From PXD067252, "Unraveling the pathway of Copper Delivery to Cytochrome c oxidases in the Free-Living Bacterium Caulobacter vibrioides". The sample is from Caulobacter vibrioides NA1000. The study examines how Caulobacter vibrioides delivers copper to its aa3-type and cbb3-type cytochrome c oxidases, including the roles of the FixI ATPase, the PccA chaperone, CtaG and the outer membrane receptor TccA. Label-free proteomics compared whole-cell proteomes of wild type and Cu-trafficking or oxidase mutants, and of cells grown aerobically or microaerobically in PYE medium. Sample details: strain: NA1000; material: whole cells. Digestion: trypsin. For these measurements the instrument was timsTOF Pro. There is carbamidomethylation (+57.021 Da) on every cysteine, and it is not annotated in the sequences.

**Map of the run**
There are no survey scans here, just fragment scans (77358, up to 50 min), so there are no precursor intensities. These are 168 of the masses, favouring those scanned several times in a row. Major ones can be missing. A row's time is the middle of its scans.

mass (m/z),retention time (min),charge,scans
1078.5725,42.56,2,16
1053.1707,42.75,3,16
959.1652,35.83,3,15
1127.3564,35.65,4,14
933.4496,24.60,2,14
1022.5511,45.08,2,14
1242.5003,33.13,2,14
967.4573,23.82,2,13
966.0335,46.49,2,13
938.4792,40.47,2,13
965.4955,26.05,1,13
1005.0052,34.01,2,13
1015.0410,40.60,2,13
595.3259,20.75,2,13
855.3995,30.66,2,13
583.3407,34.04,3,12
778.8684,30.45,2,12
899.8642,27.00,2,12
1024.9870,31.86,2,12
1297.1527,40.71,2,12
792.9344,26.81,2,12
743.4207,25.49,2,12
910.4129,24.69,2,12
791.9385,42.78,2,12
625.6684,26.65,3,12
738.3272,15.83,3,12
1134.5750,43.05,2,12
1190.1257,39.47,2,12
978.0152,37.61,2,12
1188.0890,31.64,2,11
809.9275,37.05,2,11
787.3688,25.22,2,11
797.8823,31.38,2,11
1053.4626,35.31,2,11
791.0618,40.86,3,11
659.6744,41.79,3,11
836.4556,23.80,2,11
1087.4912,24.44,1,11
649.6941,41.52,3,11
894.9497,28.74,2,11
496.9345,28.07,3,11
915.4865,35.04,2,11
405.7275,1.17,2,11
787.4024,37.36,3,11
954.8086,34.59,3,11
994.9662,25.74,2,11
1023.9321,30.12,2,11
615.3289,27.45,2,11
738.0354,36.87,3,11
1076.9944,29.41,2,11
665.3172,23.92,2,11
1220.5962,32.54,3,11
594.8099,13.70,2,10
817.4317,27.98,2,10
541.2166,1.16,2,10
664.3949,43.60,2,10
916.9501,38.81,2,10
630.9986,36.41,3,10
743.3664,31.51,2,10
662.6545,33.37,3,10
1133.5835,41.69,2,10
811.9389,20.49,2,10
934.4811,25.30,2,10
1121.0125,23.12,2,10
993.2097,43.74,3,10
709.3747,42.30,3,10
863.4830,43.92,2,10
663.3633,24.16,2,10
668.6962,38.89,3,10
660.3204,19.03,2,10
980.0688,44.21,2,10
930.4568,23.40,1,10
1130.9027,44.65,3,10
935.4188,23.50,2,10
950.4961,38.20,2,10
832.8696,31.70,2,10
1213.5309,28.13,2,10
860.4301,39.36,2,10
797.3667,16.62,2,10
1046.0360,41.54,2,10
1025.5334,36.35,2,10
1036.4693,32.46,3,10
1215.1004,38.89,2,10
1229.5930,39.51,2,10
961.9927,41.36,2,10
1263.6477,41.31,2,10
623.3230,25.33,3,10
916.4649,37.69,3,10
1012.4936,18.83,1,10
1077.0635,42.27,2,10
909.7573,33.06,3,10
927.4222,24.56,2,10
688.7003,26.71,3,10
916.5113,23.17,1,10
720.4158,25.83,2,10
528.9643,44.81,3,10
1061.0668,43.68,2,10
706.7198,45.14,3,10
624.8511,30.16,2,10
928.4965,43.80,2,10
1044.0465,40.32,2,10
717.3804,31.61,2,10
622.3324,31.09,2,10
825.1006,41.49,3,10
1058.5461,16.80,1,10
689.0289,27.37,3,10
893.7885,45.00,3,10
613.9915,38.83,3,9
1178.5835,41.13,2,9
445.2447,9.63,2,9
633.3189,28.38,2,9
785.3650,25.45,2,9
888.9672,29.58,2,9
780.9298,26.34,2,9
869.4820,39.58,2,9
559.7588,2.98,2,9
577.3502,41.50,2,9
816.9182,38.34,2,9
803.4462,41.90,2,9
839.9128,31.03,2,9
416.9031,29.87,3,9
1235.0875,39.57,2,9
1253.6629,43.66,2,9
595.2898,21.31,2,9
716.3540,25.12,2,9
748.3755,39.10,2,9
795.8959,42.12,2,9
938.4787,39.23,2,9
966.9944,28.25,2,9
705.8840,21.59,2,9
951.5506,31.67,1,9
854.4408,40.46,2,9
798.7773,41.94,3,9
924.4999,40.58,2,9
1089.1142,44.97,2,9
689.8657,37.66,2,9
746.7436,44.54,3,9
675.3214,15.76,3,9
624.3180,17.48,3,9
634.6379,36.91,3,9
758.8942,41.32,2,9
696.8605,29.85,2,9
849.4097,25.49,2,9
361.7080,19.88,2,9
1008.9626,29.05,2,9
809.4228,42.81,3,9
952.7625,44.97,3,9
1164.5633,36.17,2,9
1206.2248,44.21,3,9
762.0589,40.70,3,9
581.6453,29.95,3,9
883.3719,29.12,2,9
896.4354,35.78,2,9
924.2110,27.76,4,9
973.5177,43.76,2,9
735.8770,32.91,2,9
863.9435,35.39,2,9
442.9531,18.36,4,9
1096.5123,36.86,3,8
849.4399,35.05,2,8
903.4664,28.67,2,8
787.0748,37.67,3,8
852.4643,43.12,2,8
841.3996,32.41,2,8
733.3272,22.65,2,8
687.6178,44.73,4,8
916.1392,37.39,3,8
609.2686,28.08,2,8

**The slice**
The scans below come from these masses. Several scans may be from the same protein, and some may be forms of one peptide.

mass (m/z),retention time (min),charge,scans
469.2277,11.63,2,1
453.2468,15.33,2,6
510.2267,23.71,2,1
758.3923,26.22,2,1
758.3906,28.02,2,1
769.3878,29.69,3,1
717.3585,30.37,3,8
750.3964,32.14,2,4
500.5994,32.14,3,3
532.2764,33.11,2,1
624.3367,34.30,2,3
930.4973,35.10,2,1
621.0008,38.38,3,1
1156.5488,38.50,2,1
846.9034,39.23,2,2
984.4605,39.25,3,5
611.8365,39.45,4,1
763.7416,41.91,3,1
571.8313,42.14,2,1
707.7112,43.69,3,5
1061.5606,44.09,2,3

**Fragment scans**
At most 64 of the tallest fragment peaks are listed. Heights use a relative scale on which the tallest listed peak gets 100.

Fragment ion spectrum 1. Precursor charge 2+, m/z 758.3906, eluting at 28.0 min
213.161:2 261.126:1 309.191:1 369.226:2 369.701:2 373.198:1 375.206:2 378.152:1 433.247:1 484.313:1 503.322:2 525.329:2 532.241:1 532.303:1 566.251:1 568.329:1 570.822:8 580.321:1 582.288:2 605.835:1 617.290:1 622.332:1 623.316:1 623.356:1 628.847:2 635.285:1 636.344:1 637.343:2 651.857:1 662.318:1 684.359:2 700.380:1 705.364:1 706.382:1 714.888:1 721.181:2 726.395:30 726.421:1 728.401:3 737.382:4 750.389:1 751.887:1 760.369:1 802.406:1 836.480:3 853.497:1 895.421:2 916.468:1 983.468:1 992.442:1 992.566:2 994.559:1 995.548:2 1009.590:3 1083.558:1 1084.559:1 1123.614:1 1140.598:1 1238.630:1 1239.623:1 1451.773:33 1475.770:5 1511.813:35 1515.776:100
Ranking:
- LM(ox)DMGVTINRPPR, 90%
Protein: Lactoylglutathione lyase (CCNA_01375, A0A0H3C7Y0)
Peak assignments:
261.126,b2
369.226,y3
525.329,y4
570.822,y10^2+
622.332,y5-NH3
726.395,precursor-CH4SO^2+
836.480,y7-NH3
853.497,y7
992.566,y9-NH3
1009.590,y9
1083.558,b10-CH4SO
1084.559,b10-CH4SO 13C
1123.614,y10-NH3
1238.630,y11-NH3
1239.623,y11-NH3 13C
1515.776,precursor

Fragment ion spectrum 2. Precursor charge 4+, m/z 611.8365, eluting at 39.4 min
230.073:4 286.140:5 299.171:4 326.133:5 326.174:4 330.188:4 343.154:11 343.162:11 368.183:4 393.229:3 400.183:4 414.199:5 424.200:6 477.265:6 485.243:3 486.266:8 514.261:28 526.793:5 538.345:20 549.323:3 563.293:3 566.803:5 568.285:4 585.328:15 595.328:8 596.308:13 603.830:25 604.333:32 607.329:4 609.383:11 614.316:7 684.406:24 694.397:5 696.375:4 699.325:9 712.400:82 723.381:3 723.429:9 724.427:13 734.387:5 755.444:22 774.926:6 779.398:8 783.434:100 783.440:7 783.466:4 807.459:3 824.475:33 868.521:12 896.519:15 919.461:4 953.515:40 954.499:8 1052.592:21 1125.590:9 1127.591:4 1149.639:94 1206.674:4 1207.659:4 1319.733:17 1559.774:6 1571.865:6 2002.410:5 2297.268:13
Ranking:
- RDIEVVAINDLGPVETNAHLLR, 99%
Protein: Glyceraldehyde 3-phosphate dehydrogenase (CCNA_03358, A0A0H3CEP3)
Peak assignments:
286.140,int DLG
299.171,int AIN
326.174,int PVE
343.162,int IND
400.183,int NDLG
414.199,int AIND
477.265,y8^2+
486.266,a4
514.261,b4
526.793,y9^2+
538.345,y4
563.293,b10^2+
566.803,y10-NH3^2+
595.328,b5-H2O
596.308,b5-NH3
603.830,y11^2+
604.333,y11^2+ 13C
607.329,precursor-H2O^4+
609.383,y5
684.406,a6
694.397,b6-H2O
712.400,b6
723.429,y6
755.444,a7
783.434,b7
824.475,y7
868.521,a8
896.519,b8
953.515,y8
1052.592,y9
1125.590,b10
1149.639,y10
1206.674,y11
1319.733,y12

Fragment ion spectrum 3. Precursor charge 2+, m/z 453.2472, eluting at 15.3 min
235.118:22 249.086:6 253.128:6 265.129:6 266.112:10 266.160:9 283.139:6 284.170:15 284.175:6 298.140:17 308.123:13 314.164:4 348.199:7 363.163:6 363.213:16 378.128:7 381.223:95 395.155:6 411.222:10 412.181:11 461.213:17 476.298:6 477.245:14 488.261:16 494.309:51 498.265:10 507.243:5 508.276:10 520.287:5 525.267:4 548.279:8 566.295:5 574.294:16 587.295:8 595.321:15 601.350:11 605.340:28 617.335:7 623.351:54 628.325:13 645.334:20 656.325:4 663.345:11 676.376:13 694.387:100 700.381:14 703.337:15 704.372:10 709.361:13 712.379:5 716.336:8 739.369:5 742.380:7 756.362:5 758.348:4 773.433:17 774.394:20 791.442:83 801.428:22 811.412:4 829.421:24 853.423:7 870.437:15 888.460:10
Ranking:
- NPAELPHK, 99%
Protein: Glyceraldehyde 3-phosphate dehydrogenase (CCNA_03358, A0A0H3CEP3)
Peak assignments:
235.118,int PH
265.129,b3-H2O
266.112,b3-NH3
266.160,y2-H2O
283.139,b3
284.170,y2
298.140,int PAE
363.213,y3-H2O
381.223,y3
395.155,b4-NH3
411.222,int PAEL
412.181,b4
476.298,y4-H2O
477.245,int ELPH
494.309,y4
508.276,int PAELP
525.267,b5
605.340,y5-H2O
623.351,y5
645.334,int PAELPH
676.376,y6-H2O
694.387,y6
773.433,y7-H2O
791.442,y7

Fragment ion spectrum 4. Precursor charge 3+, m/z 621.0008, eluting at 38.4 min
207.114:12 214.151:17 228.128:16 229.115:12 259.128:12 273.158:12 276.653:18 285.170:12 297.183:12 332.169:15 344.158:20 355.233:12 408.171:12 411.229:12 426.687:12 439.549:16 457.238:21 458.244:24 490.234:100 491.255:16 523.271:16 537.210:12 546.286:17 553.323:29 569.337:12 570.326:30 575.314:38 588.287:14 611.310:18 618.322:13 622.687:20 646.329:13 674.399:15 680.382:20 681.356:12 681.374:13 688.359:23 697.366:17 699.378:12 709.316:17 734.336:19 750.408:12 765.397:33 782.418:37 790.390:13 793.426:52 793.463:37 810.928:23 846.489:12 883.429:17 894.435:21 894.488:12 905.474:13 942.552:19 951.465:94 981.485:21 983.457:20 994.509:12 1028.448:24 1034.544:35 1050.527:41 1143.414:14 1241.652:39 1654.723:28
Ranking:
- QLINTQLVGEFKPMDK, 99%
Protein: TonB-dependent receptor (CCNA_00170, A0A0H3C649)
Peak assignments:
214.151,a2
344.158,int NTQ
355.233,b3
457.238,int INTQ
490.234,y4
570.326,b5
618.322,y5
646.329,y11^2+
680.382,b6-H2O
681.356,b6-NH3
688.359,y12-NH3^2+
765.397,y6
793.463,b7-H2O
894.435,y7
951.465,y8
1050.527,y9

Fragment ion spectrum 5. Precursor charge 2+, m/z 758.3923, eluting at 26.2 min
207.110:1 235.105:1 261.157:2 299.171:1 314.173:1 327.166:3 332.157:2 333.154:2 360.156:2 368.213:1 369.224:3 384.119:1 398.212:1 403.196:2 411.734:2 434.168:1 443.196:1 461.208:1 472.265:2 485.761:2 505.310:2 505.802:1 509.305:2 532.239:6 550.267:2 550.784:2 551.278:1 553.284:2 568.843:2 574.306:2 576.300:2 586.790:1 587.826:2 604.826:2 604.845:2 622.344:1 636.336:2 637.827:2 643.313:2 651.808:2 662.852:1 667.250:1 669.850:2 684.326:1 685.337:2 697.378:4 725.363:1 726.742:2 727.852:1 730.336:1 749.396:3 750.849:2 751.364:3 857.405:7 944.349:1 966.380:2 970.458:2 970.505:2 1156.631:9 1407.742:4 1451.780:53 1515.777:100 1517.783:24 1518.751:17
Ranking:
- LMDM(ox)GVTINRPPR, 90%
Protein: Lactoylglutathione lyase (CCNA_01375, A0A0H3C7Y0)
Peak assignments:
332.157,a3
360.156,b3
368.213,y6-NH3^2+
369.224,y3
443.196,b4-CH4SO
622.344,y5-NH3
636.336,y11^2+
749.396,precursor-H2O^2+
1156.631,y10
1515.777,precursor

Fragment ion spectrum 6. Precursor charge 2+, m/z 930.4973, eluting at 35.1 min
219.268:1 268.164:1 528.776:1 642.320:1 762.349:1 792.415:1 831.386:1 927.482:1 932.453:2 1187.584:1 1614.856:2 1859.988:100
Ranking:
- FVPGRETTVAELNDALK, 60%
- something else, 40%
Protein: Glyceraldehyde 3-phosphate dehydrogenase (CCNA_03358, A0A0H3CEP3), if the peptide is right
Peak assignments:
528.776,y10-NH3^2+
1187.584,b11
1859.988,precursor

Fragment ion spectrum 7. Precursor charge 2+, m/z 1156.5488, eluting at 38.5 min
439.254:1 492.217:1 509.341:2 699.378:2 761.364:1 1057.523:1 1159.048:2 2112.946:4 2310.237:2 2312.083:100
Ranking:
- KAPLVELTYNWDDEEYGGGR, 60%
- something else, 40%
Protein: Lactoylglutathione lyase (CCNA_01375, A0A0H3C7Y0), if the peptide is right
Peak assignments:
492.217,y5-NH3
509.341,b5
2112.946,y18
2312.083,precursor

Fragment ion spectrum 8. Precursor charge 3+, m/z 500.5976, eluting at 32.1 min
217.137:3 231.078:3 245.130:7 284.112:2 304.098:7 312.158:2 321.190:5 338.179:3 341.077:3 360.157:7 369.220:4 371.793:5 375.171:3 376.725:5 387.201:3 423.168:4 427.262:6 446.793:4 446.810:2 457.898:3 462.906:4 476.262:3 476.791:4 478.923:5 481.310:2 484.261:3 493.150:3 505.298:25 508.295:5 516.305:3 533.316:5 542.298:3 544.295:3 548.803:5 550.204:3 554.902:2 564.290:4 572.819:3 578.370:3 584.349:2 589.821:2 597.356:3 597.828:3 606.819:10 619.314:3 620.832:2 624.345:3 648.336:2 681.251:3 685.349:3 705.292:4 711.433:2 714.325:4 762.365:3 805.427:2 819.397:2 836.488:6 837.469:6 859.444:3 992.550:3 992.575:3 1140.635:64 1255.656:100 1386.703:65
Compared with scan 5, this peptide measures about 16.00 Da lighter. The peaks in common include that scan's b3 and y3. Shifted by that mass: that scan's y10 to 1140.635.
Ranking:
- LMDMGVTINRPPR, 99%
Protein: Lactoylglutathione lyase (CCNA_01375, A0A0H3C7Y0)
Peak assignments:
217.137,a2
245.130,b2
304.098,int DMG
360.157,b3
369.220,y3
376.725,y6^2+
427.262,y7^2+
462.906,y12^3+
476.791,y8^2+
505.298,y9^2+
508.295,y4-NH3
685.349,y12-NH3^2+
836.488,y7-NH3
992.575,y9-NH3
1140.635,y10
1255.656,y11
1386.703,y12

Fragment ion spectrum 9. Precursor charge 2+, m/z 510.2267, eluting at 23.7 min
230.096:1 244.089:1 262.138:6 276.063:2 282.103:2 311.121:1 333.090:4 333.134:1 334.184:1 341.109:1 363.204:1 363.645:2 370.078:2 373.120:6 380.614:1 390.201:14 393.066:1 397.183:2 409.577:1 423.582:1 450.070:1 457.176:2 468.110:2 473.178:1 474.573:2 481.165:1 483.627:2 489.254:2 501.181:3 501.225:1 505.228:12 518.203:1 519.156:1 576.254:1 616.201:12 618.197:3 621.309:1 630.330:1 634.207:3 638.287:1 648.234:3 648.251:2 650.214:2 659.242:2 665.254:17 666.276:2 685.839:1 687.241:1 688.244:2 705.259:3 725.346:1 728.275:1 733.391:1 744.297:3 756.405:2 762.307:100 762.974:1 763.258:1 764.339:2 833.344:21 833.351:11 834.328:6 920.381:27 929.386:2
Ranking:
- VSAPCDGADK, 99%
Protein: Glyceraldehyde 3-phosphate dehydrogenase (CCNA_03358, A0A0H3CEP3)
Peak assignments:
262.138,y2
276.063,int CD
333.090,int CDG
333.134,y6^2+
373.120,int PCD
390.201,y4
501.225,precursor-H2O^2+
505.228,y5
616.201,int PCDGAD
648.234,y6-NH3
665.254,y6
744.297,y7-H2O
762.307,y7
833.344,y8
920.381,y9

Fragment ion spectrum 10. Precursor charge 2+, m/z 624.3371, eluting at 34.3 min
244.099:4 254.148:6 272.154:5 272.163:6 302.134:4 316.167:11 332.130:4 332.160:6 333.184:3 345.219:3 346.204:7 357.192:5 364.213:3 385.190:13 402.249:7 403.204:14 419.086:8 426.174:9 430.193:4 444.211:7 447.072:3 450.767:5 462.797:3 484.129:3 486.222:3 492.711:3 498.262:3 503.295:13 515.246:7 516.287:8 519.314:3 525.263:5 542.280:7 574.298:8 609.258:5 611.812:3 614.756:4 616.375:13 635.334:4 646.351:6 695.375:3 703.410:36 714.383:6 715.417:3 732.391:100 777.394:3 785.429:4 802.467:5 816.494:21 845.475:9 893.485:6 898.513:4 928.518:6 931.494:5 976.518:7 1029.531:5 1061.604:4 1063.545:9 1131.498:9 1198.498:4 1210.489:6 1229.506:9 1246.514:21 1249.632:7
Ranking:
- ALSMIPTSTGAAK, 99%
Protein: Glyceraldehyde 3-phosphate dehydrogenase (CCNA_03358, A0A0H3CEP3)
Peak assignments:
254.148,b3-H2O
272.163,b3
346.204,y4
385.190,b4-H2O
403.204,b4
444.211,int PTSTG
515.246,int PTSTGA
516.287,b5
635.334,y7
714.383,b7
732.391,y8
845.475,y9
976.518,y10
1063.545,y11

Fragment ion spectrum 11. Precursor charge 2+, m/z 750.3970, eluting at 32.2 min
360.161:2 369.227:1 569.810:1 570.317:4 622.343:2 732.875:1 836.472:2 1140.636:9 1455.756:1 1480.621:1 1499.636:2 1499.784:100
Same neutral mass as scan 8, in a different charge state and at about the same time. Shared peaks include that scan's b3, y3 and y10.
Ranking:
- LMDMGVTINRPPR, 60%
- something else, 40%
Protein: Lactoylglutathione lyase (CCNA_01375, A0A0H3C7Y0), if the peptide is right
Peak assignments:
360.161,b3
369.227,y3
622.343,y5-NH3
836.472,y7-NH3
1140.636,y10
1499.784,precursor

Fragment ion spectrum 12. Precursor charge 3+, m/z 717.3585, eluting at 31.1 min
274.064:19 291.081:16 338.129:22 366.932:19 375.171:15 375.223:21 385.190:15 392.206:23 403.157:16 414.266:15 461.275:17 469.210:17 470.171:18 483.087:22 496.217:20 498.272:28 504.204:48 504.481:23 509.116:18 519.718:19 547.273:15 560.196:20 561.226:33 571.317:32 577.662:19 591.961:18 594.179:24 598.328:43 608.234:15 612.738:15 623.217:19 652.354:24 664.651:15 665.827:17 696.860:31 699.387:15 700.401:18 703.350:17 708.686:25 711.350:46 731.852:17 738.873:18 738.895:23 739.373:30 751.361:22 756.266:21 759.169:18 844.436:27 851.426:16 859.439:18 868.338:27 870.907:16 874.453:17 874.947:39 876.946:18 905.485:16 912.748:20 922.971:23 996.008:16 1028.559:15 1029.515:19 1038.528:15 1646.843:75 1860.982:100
Ranking:
- CELTGIGPMVGHNVSHSNIK, 90%
Protein: Large ribosomal subunit protein bL28 (rpmB, B8H0R5)
Peak assignments:
375.171,a3
385.190,int GPMV
403.157,b3
461.275,y4
504.204,b4
561.226,b5
598.328,y5
711.350,precursor-H2O^3+
738.873,y14^2+
739.373,y14^2+ 13C
874.453,y17^2+
1646.843,y16
1860.982,y18

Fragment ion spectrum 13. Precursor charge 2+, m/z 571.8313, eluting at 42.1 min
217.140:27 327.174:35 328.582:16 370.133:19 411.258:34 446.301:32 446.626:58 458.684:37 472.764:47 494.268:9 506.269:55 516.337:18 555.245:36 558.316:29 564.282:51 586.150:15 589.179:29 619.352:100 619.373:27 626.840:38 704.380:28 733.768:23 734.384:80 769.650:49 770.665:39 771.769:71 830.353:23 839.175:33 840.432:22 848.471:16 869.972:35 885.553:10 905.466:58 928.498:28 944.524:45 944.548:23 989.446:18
Ranking:
- VVPLDLFPSR, 85%
- something else, 15%
Protein: TonB-dependent receptor (CCNA_00170, A0A0H3C649)
Peak assignments:
472.764,y8^2+
506.269,y4
619.352,y5
619.373,b6-H2O
734.384,y6
944.524,y8

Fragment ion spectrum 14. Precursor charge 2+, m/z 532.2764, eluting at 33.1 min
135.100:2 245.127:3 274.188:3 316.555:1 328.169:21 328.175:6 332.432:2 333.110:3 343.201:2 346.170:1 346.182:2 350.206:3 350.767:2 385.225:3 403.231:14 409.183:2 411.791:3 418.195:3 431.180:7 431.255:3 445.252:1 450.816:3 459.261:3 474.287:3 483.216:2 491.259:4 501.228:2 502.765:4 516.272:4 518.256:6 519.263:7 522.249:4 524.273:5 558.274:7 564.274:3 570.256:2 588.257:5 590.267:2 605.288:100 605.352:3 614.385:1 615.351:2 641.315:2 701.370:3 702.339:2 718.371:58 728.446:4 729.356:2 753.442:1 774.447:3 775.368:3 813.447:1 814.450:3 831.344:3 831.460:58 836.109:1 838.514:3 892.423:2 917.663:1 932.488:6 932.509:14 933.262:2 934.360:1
Ranking:
- MTLLSDEVR, 99%
Protein: Magnesium transporter MgtE intracellular domain-containing protein (CCNA_02138, A0A0H3C9Y2)
Peak assignments:
274.188,y2
328.169,b3-H2O
346.182,b3
385.225,y3-H2O
403.231,y3
431.180,int SDEV
459.261,b4
501.228,y4-NH3
518.256,y4
588.257,y5-NH3
605.288,y5
718.371,y6
813.447,y7-H2O
831.460,y7
932.509,y8

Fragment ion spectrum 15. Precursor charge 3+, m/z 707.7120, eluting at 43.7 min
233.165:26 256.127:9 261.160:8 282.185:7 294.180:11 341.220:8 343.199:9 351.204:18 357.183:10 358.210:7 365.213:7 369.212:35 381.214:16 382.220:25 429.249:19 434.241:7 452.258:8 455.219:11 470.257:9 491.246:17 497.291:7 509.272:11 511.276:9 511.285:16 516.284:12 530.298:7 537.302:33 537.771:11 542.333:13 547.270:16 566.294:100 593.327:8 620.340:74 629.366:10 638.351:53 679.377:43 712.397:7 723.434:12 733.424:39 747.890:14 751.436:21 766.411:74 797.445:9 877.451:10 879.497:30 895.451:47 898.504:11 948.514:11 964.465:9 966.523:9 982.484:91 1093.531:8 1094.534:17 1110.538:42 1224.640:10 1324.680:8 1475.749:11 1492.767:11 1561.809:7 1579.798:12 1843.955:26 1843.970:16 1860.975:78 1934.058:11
Ranking:
- FLPALSPATLQSESLGQSFK, 99%
Protein: Large ribosomal subunit protein bL28 (rpmB, B8H0R5)
Peak assignments:
233.165,a2
256.127,int SPA
261.160,b2
294.180,y2
343.199,int TLQ
358.210,b3
369.212,int PALS
381.214,y3
429.249,b4
509.272,y4
511.285,int PATLQ
537.302,int PALSPA
542.333,b5
566.294,y5
629.366,b6
679.377,y6
766.411,y7
877.451,y8-H2O
895.451,y8
898.504,b9
964.465,y9-H2O
982.484,y9
1110.538,y10
1324.680,y12
1475.749,y14-NH3
1492.767,y14
1579.798,y15
1843.955,y18-NH3
1860.975,y18

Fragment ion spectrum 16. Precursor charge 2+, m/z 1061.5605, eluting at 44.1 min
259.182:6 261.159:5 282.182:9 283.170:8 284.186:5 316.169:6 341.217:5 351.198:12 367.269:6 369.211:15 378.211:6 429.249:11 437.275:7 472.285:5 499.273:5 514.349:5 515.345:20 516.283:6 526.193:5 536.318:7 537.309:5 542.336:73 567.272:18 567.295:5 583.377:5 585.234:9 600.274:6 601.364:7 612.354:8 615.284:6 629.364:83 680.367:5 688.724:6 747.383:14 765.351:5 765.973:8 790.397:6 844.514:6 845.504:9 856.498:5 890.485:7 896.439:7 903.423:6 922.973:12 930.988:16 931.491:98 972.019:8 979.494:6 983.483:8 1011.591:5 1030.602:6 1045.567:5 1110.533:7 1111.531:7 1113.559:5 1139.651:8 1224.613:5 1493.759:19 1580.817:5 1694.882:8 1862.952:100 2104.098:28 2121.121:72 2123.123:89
Compared with scan 15, the neutral mass is about 0.99 Da heavier. Shared peaks include that scan's b2, b4, b5 and b6. Moved by the same mass: scan 15's y5 to 567.272, y6 to 680.367, y8 to 896.439, y9 to 983.483, y10 to 1111.531.
Ranking:
- FLPALSPATLQSESLGQ(deam)SFK, 90%
Protein: Large ribosomal subunit protein bL28 (rpmB, B8H0R5)
Peak assignments:
261.159,b2
282.182,int LPA
429.249,b4
537.309,int PALSPA
542.336,b5
567.272,y5
629.364,b6
680.367,y6
747.383,y14^2+
896.439,y8
922.973,y18-NH3^2+
931.491,y18^2+
979.494,y19-NH3^2+
983.483,y9
1011.591,b10
1111.531,y10
1139.651,b11
1224.613,y11
1493.759,y14

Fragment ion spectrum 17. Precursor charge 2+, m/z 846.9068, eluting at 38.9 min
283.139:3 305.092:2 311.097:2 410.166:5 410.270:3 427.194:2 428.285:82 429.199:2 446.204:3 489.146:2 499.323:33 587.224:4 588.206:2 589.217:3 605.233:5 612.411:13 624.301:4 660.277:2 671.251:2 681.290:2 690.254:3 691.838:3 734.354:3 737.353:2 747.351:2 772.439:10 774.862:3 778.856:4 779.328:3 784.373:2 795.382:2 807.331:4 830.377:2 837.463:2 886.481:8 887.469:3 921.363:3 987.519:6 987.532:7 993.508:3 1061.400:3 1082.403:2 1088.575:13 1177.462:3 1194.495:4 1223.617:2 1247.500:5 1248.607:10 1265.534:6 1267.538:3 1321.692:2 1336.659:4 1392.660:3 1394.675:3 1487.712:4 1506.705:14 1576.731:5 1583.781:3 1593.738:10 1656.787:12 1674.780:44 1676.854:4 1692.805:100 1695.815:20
Ranking:
- VSNGSCTTNCLAPIAK, 99%
Protein: Glyceraldehyde 3-phosphate dehydrogenase (CCNA_03358, A0A0H3CEP3)
Peak assignments:
283.139,b3-H2O
305.092,int GSC
427.194,b5-H2O
428.285,y4
499.323,y5
587.224,b6-H2O
588.206,b6-NH3
605.233,b6
612.411,y6
772.439,y7
807.331,b8
886.481,y8
921.363,b9
987.532,y9
1088.575,y10
1177.462,b11-NH3
1194.495,b11
1247.500,b12-H2O
1248.607,y11
1265.534,b12
1392.660,y13
1506.705,y14
1576.731,y15-NH3
1593.738,y15
1692.805,precursor

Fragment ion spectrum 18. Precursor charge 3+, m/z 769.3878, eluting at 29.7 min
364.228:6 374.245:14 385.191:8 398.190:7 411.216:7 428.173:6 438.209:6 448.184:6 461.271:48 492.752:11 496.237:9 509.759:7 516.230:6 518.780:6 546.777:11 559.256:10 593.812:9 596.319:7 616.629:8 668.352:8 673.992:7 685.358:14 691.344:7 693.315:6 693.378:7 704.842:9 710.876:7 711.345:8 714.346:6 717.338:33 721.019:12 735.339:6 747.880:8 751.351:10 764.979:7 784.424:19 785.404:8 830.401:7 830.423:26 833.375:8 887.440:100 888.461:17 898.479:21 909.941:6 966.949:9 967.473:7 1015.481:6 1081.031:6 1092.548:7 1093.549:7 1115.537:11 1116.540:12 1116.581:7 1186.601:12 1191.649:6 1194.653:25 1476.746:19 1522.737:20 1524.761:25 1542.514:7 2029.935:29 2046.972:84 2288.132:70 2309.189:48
Ranking:
- RCELTGIGPMVGHNVSHSNIK, 99%
Protein: Large ribosomal subunit protein bL28 (rpmB, B8H0R5)
Peak assignments:
374.245,y3
385.191,int GPMV
428.173,b3-H2O
438.209,int HNVS
461.271,y4
492.752,b9^2+
509.759,y9-NH3^2+
546.777,y10^2+
559.256,b4
596.319,y11^2+
685.358,y6
704.842,b13^2+
717.338,b6
784.424,y7
830.423,b7
887.440,b8
898.479,y8
966.949,b18^2+
967.473,b9-NH3
1015.481,b19-NH3^2+
1092.548,y10
1093.549,y10 13C
1115.537,b10
1116.540,b10 13C
1476.746,y14
1522.737,b14
2029.935,b19-NH3
2046.972,b19

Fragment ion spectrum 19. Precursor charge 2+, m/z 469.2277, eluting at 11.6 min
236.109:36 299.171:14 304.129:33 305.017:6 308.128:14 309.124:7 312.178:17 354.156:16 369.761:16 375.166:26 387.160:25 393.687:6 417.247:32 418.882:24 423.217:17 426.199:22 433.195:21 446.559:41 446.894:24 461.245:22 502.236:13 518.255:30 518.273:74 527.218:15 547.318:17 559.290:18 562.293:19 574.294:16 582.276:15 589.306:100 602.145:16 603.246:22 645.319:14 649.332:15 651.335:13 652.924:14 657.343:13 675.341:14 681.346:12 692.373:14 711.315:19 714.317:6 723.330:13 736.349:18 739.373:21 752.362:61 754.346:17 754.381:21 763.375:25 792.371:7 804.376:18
Ranking:
- ANYANTQR, 90%
Protein: TonB-dependent receptor (CCNA_00170, A0A0H3C649)
Peak assignments:
518.273,y4
589.306,y5
752.362,y6

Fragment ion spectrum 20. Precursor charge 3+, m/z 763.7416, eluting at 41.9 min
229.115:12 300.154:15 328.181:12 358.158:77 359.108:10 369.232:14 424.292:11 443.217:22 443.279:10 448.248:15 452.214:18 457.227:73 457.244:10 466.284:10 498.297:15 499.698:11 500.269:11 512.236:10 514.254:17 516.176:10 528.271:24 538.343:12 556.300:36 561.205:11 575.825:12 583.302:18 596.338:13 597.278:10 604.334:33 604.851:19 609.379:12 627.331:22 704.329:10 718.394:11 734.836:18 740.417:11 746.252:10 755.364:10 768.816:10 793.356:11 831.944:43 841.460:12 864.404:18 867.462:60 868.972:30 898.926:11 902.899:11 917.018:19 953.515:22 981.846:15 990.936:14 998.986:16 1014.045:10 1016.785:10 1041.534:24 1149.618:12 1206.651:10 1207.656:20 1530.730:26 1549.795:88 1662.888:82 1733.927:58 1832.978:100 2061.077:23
Against scan 2, the neutral mass is about 155.11 Da lighter. Shared peaks include that scan's y4, y5, y8, y10 and y11.
Ranking:
- DIEVVAIN(deam)DLGPVETNAHLLR, 95%
Protein: Glyceraldehyde 3-phosphate dehydrogenase (CCNA_03358, A0A0H3CEP3)
Peak assignments:
229.115,b2
300.154,int AIN(deam)
358.158,b3
457.227,b4
538.343,y4
556.300,b5
609.379,y5
627.331,b6
740.417,b7
831.944,y15^2+
867.462,y16^2+
953.515,y8
1149.618,y10
1206.651,y11
1549.795,y14
1662.888,y15
1733.927,y16
1832.978,y17
2061.077,y19

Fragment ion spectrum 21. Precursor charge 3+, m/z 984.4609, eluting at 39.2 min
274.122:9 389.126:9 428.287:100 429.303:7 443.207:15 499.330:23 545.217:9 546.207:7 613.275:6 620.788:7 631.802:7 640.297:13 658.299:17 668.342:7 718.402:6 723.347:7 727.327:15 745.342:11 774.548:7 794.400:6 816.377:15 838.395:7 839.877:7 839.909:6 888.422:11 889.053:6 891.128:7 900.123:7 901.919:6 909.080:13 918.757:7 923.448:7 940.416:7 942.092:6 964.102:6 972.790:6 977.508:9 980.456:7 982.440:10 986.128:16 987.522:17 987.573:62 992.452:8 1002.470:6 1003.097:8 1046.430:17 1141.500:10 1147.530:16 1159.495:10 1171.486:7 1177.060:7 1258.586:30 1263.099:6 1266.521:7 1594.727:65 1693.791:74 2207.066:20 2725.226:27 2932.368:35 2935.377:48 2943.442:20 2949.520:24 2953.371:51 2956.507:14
Against scan 17, the neutral mass is about 1258.56 Da heavier. Recurring here: that scan's y4, y5 and y9.
Ranking:
- VNDDTLSADDLVVSN(deam)GSCTTNCLAPIAK, 85%
- something else, 15%
Protein: Glyceraldehyde 3-phosphate dehydrogenase (CCNA_03358, A0A0H3CEP3)
Peak assignments:
274.122,int CL
428.287,y4
499.330,y5
545.217,b5
640.297,b6-H2O
658.299,b6
727.327,b7-H2O
745.342,b7
816.377,b8
838.395,y16-H2O^2+
888.422,y17-NH3^2+
987.522,y9
1002.470,y19-NH3^2+
1046.430,b10
1141.500,b11-H2O
1147.530,y22^2+
1159.495,b11
1258.586,b12
1594.727,y15
1693.791,y16
2207.066,y21

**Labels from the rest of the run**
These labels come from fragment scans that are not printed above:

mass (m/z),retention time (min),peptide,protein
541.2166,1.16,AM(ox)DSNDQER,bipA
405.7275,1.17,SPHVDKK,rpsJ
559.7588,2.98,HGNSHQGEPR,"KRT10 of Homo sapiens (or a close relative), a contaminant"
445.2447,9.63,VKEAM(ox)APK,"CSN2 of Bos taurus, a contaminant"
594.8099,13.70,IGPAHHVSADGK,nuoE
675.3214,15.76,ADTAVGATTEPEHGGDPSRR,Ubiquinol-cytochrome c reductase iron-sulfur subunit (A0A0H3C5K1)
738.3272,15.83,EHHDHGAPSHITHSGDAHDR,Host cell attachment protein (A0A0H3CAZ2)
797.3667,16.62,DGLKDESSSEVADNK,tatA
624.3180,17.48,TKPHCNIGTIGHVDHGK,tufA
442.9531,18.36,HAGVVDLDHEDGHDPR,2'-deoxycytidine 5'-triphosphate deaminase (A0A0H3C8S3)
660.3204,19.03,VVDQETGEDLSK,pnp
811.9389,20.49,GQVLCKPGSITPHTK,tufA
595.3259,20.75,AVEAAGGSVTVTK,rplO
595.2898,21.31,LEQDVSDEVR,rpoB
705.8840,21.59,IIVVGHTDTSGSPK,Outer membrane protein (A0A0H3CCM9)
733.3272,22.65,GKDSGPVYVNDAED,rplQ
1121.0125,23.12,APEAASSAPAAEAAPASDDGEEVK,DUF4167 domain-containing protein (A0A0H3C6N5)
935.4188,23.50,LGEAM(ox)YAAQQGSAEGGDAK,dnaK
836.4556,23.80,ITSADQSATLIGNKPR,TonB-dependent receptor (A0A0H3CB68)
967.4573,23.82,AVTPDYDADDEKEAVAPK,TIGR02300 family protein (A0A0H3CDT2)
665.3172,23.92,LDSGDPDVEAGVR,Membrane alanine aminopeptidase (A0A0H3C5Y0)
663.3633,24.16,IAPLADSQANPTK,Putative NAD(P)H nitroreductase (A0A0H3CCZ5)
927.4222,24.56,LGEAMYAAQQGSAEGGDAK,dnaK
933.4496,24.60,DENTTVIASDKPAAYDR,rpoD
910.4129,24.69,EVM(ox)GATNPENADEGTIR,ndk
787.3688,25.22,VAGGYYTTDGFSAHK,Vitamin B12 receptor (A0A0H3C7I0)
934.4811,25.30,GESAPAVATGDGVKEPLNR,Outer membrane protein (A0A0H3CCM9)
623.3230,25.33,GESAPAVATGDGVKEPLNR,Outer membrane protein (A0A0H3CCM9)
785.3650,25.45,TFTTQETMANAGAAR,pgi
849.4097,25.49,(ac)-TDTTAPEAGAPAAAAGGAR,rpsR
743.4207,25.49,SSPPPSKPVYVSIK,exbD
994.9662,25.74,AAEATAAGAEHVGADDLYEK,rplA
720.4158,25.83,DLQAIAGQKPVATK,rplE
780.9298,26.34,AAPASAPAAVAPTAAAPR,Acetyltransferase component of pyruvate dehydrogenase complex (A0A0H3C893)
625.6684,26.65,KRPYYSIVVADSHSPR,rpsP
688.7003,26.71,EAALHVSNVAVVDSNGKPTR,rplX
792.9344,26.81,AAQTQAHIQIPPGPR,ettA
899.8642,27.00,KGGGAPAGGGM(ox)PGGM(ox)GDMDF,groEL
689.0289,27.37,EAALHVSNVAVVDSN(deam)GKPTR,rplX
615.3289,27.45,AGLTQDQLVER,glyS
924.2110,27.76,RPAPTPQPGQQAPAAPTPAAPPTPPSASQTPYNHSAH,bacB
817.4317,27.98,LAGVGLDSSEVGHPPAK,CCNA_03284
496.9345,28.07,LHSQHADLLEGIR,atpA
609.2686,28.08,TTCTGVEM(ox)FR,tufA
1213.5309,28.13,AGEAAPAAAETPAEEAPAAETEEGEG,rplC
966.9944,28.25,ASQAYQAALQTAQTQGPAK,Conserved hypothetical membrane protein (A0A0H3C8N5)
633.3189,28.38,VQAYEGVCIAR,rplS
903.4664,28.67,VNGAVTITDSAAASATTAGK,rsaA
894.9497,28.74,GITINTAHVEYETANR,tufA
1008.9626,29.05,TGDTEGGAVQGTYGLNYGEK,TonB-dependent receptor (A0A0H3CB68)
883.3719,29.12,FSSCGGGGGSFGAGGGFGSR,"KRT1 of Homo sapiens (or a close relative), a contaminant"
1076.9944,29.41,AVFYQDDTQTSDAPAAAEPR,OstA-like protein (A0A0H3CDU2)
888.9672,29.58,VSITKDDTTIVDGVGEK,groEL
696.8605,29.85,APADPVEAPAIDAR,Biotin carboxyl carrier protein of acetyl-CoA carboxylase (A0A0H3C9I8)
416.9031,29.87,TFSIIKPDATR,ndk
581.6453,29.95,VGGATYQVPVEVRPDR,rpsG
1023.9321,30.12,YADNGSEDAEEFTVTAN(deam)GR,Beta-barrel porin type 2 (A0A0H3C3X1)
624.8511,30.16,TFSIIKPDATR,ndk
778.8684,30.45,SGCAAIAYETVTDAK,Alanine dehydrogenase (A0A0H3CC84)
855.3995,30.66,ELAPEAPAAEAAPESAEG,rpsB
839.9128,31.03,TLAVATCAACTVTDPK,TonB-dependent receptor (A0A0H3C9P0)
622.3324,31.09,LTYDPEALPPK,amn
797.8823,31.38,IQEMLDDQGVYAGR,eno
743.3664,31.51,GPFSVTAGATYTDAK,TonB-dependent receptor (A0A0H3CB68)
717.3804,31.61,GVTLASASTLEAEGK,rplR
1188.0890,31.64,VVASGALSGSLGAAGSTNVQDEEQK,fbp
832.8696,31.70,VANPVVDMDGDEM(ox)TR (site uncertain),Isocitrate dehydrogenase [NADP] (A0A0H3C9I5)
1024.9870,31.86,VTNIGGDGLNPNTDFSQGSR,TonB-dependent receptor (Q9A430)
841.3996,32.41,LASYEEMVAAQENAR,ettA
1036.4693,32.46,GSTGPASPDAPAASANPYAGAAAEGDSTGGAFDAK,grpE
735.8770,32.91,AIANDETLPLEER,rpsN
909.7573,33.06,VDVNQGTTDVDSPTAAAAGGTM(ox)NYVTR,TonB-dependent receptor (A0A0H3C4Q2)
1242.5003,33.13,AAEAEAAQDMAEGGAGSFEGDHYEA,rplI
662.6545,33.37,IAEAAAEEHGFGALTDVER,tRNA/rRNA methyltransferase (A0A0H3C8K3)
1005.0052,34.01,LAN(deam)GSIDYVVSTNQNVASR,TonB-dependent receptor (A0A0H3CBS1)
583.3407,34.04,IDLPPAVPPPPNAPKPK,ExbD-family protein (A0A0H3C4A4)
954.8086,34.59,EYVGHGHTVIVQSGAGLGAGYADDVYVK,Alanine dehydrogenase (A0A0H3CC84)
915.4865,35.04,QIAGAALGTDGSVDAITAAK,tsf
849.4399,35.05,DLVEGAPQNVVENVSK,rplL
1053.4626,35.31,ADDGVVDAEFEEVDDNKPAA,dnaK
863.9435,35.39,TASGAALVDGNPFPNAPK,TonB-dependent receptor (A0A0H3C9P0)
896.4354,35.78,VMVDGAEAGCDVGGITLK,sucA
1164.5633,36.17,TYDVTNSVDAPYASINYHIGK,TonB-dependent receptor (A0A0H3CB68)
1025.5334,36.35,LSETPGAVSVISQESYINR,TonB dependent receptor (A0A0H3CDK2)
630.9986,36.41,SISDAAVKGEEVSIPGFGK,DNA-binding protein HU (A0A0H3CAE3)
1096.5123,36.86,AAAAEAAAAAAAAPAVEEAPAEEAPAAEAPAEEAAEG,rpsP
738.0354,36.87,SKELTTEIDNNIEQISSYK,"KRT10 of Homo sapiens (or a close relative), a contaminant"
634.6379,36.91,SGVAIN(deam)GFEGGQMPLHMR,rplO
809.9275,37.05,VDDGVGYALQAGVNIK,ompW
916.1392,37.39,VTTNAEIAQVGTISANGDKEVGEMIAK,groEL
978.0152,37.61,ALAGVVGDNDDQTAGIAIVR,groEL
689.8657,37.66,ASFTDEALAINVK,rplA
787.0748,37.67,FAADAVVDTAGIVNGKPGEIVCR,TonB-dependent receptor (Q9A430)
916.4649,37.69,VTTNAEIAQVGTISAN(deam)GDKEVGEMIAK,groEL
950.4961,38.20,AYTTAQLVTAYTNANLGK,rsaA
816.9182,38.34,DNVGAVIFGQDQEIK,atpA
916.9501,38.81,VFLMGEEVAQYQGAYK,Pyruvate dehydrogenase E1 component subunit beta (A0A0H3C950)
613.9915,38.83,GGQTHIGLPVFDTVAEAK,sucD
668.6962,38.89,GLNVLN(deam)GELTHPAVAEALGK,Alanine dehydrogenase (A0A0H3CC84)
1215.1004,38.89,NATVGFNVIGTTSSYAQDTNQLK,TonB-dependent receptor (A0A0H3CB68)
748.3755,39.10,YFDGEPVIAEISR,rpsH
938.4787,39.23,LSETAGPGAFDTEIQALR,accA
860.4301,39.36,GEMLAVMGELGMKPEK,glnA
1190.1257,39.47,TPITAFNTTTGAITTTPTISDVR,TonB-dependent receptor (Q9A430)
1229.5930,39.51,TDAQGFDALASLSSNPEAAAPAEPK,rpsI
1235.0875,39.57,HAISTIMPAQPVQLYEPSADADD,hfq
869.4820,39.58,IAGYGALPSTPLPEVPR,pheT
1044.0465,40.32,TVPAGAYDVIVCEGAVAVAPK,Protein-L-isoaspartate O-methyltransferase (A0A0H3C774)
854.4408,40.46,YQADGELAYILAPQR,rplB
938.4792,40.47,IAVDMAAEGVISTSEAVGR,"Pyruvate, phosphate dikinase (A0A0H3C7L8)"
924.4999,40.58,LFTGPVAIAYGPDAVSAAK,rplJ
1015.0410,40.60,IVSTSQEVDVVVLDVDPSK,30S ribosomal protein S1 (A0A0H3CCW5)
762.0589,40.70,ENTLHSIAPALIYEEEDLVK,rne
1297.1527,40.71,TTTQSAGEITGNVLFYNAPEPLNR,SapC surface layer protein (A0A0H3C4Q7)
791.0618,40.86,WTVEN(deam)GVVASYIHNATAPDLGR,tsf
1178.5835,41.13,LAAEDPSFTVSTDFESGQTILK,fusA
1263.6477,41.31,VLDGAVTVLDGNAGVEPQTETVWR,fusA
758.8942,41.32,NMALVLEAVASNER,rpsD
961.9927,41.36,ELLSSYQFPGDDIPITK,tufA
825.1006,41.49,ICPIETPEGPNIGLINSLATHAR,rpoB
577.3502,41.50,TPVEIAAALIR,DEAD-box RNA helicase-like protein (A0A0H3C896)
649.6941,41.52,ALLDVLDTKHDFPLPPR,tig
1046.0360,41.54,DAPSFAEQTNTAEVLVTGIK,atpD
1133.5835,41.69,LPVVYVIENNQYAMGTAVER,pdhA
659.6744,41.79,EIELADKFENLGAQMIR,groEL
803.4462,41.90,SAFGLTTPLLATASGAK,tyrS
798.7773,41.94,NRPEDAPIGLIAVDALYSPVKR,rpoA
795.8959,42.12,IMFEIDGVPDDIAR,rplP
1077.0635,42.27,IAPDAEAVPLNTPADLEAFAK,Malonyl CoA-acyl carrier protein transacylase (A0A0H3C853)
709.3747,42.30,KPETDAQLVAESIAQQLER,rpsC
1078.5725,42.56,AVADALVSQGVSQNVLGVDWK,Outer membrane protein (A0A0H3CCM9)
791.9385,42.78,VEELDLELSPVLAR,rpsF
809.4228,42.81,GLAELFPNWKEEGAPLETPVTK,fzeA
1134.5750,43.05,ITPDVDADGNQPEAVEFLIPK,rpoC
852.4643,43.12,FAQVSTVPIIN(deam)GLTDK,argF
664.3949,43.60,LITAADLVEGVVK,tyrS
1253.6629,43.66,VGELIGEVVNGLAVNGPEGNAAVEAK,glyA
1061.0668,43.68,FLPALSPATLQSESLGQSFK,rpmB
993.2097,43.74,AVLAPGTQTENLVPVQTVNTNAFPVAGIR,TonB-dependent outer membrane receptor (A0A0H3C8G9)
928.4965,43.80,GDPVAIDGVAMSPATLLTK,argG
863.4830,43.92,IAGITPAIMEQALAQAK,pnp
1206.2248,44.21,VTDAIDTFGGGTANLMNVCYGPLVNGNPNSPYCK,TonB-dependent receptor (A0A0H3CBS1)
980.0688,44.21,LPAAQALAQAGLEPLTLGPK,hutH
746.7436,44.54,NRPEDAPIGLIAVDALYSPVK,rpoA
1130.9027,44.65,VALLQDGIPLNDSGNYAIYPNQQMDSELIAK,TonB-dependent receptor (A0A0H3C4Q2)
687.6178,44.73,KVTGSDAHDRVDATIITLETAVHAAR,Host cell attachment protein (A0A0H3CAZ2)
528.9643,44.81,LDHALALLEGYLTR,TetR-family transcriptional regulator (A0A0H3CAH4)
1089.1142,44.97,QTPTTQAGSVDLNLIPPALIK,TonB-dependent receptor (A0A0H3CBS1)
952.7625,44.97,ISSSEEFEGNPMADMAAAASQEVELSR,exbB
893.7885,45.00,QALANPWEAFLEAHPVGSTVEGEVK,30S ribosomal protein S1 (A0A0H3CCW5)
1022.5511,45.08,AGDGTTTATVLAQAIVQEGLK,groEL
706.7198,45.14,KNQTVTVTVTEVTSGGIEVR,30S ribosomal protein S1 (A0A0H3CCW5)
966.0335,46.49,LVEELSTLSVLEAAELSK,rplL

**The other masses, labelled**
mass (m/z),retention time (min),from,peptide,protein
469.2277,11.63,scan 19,ANYANTQR,TonB-dependent receptor (A0A0H3C649)
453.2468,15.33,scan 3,NPAELPHK,Glyceraldehyde 3-phosphate dehydrogenase (A0A0H3CEP3)
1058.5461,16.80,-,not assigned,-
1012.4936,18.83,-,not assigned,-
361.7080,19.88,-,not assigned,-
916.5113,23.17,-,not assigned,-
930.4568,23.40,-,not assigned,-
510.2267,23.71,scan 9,VSAPCDGADK,Glyceraldehyde 3-phosphate dehydrogenase (A0A0H3CEP3)
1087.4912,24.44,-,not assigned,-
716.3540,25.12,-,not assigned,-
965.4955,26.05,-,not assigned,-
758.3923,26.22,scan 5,LMDM(ox)GVTINRPPR,Lactoylglutathione lyase (A0A0H3C7Y0)
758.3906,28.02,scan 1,LM(ox)DMGVTINRPPR,Lactoylglutathione lyase (A0A0H3C7Y0)
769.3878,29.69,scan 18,RCELTGIGPMVGHNVSHSNIK,rpmB
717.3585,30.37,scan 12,CELTGIGPMVGHNVSHSNIK,rpmB
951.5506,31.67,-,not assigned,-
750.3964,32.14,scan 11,LMDMGVTINRPPR (uncertain),"Lactoylglutathione lyase (A0A0H3C7Y0), if the peptide is right"
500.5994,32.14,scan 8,LMDMGVTINRPPR,Lactoylglutathione lyase (A0A0H3C7Y0)
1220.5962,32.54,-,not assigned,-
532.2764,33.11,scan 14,MTLLSDEVR,Magnesium transporter MgtE intracellular domain-containing protein (A0A0H3C9Y2)
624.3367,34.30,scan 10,ALSMIPTSTGAAK,Glyceraldehyde 3-phosphate dehydrogenase (A0A0H3CEP3)
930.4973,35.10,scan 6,FVPGRETTVAELNDALK (uncertain),"Glyceraldehyde 3-phosphate dehydrogenase (A0A0H3CEP3), if the peptide is right"
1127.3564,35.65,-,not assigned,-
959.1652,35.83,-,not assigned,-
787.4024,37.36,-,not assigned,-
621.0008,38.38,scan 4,QLINTQLVGEFKPMDK,TonB-dependent receptor (A0A0H3C649)
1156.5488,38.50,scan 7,KAPLVELTYNWDDEEYGGGR (uncertain),"Lactoylglutathione lyase (A0A0H3C7Y0), if the peptide is right"
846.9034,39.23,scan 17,VSNGSCTTNCLAPIAK,Glyceraldehyde 3-phosphate dehydrogenase (A0A0H3CEP3)
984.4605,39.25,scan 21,VNDDTLSADDLVVSN(deam)GSCTTNCLAPIAK,Glyceraldehyde 3-phosphate dehydrogenase (A0A0H3CEP3)
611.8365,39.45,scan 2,RDIEVVAINDLGPVETNAHLLR,Glyceraldehyde 3-phosphate dehydrogenase (A0A0H3CEP3)
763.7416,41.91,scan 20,DIEVVAIN(deam)DLGPVETNAHLLR,Glyceraldehyde 3-phosphate dehydrogenase (A0A0H3CEP3)
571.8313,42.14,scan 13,VVPLDLFPSR,TonB-dependent receptor (A0A0H3C649)
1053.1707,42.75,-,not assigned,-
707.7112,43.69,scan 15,FLPALSPATLQSESLGQSFK,rpmB
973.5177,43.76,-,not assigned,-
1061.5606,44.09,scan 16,FLPALSPATLQSESLGQ(deam)SFK,rpmB

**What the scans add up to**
- Scans 2, 3, 9, 10, 17, 20 and 21: 7 peptides of Glyceraldehyde 3-phosphate dehydrogenase (CCNA_03358, A0A0H3CEP3). These scans cover residues 27-48, 81-88, 121-130, 136-163 and 203-215 of its 335 residues. Scan 6 may belong here too.
- Scans 4, 13 and 19: 3 peptides of TonB-dependent receptor (CCNA_00170, A0A0H3C649). These scans cover residues 141-150, 386-401 and 408-415 of its 888 residues.
- Scans 12, 15, 16 and 18: 3 peptides of Large ribosomal subunit protein bL28 (rpmB, B8H0R5). These scans cover residues 4-24 and 29-48 of its 99 residues.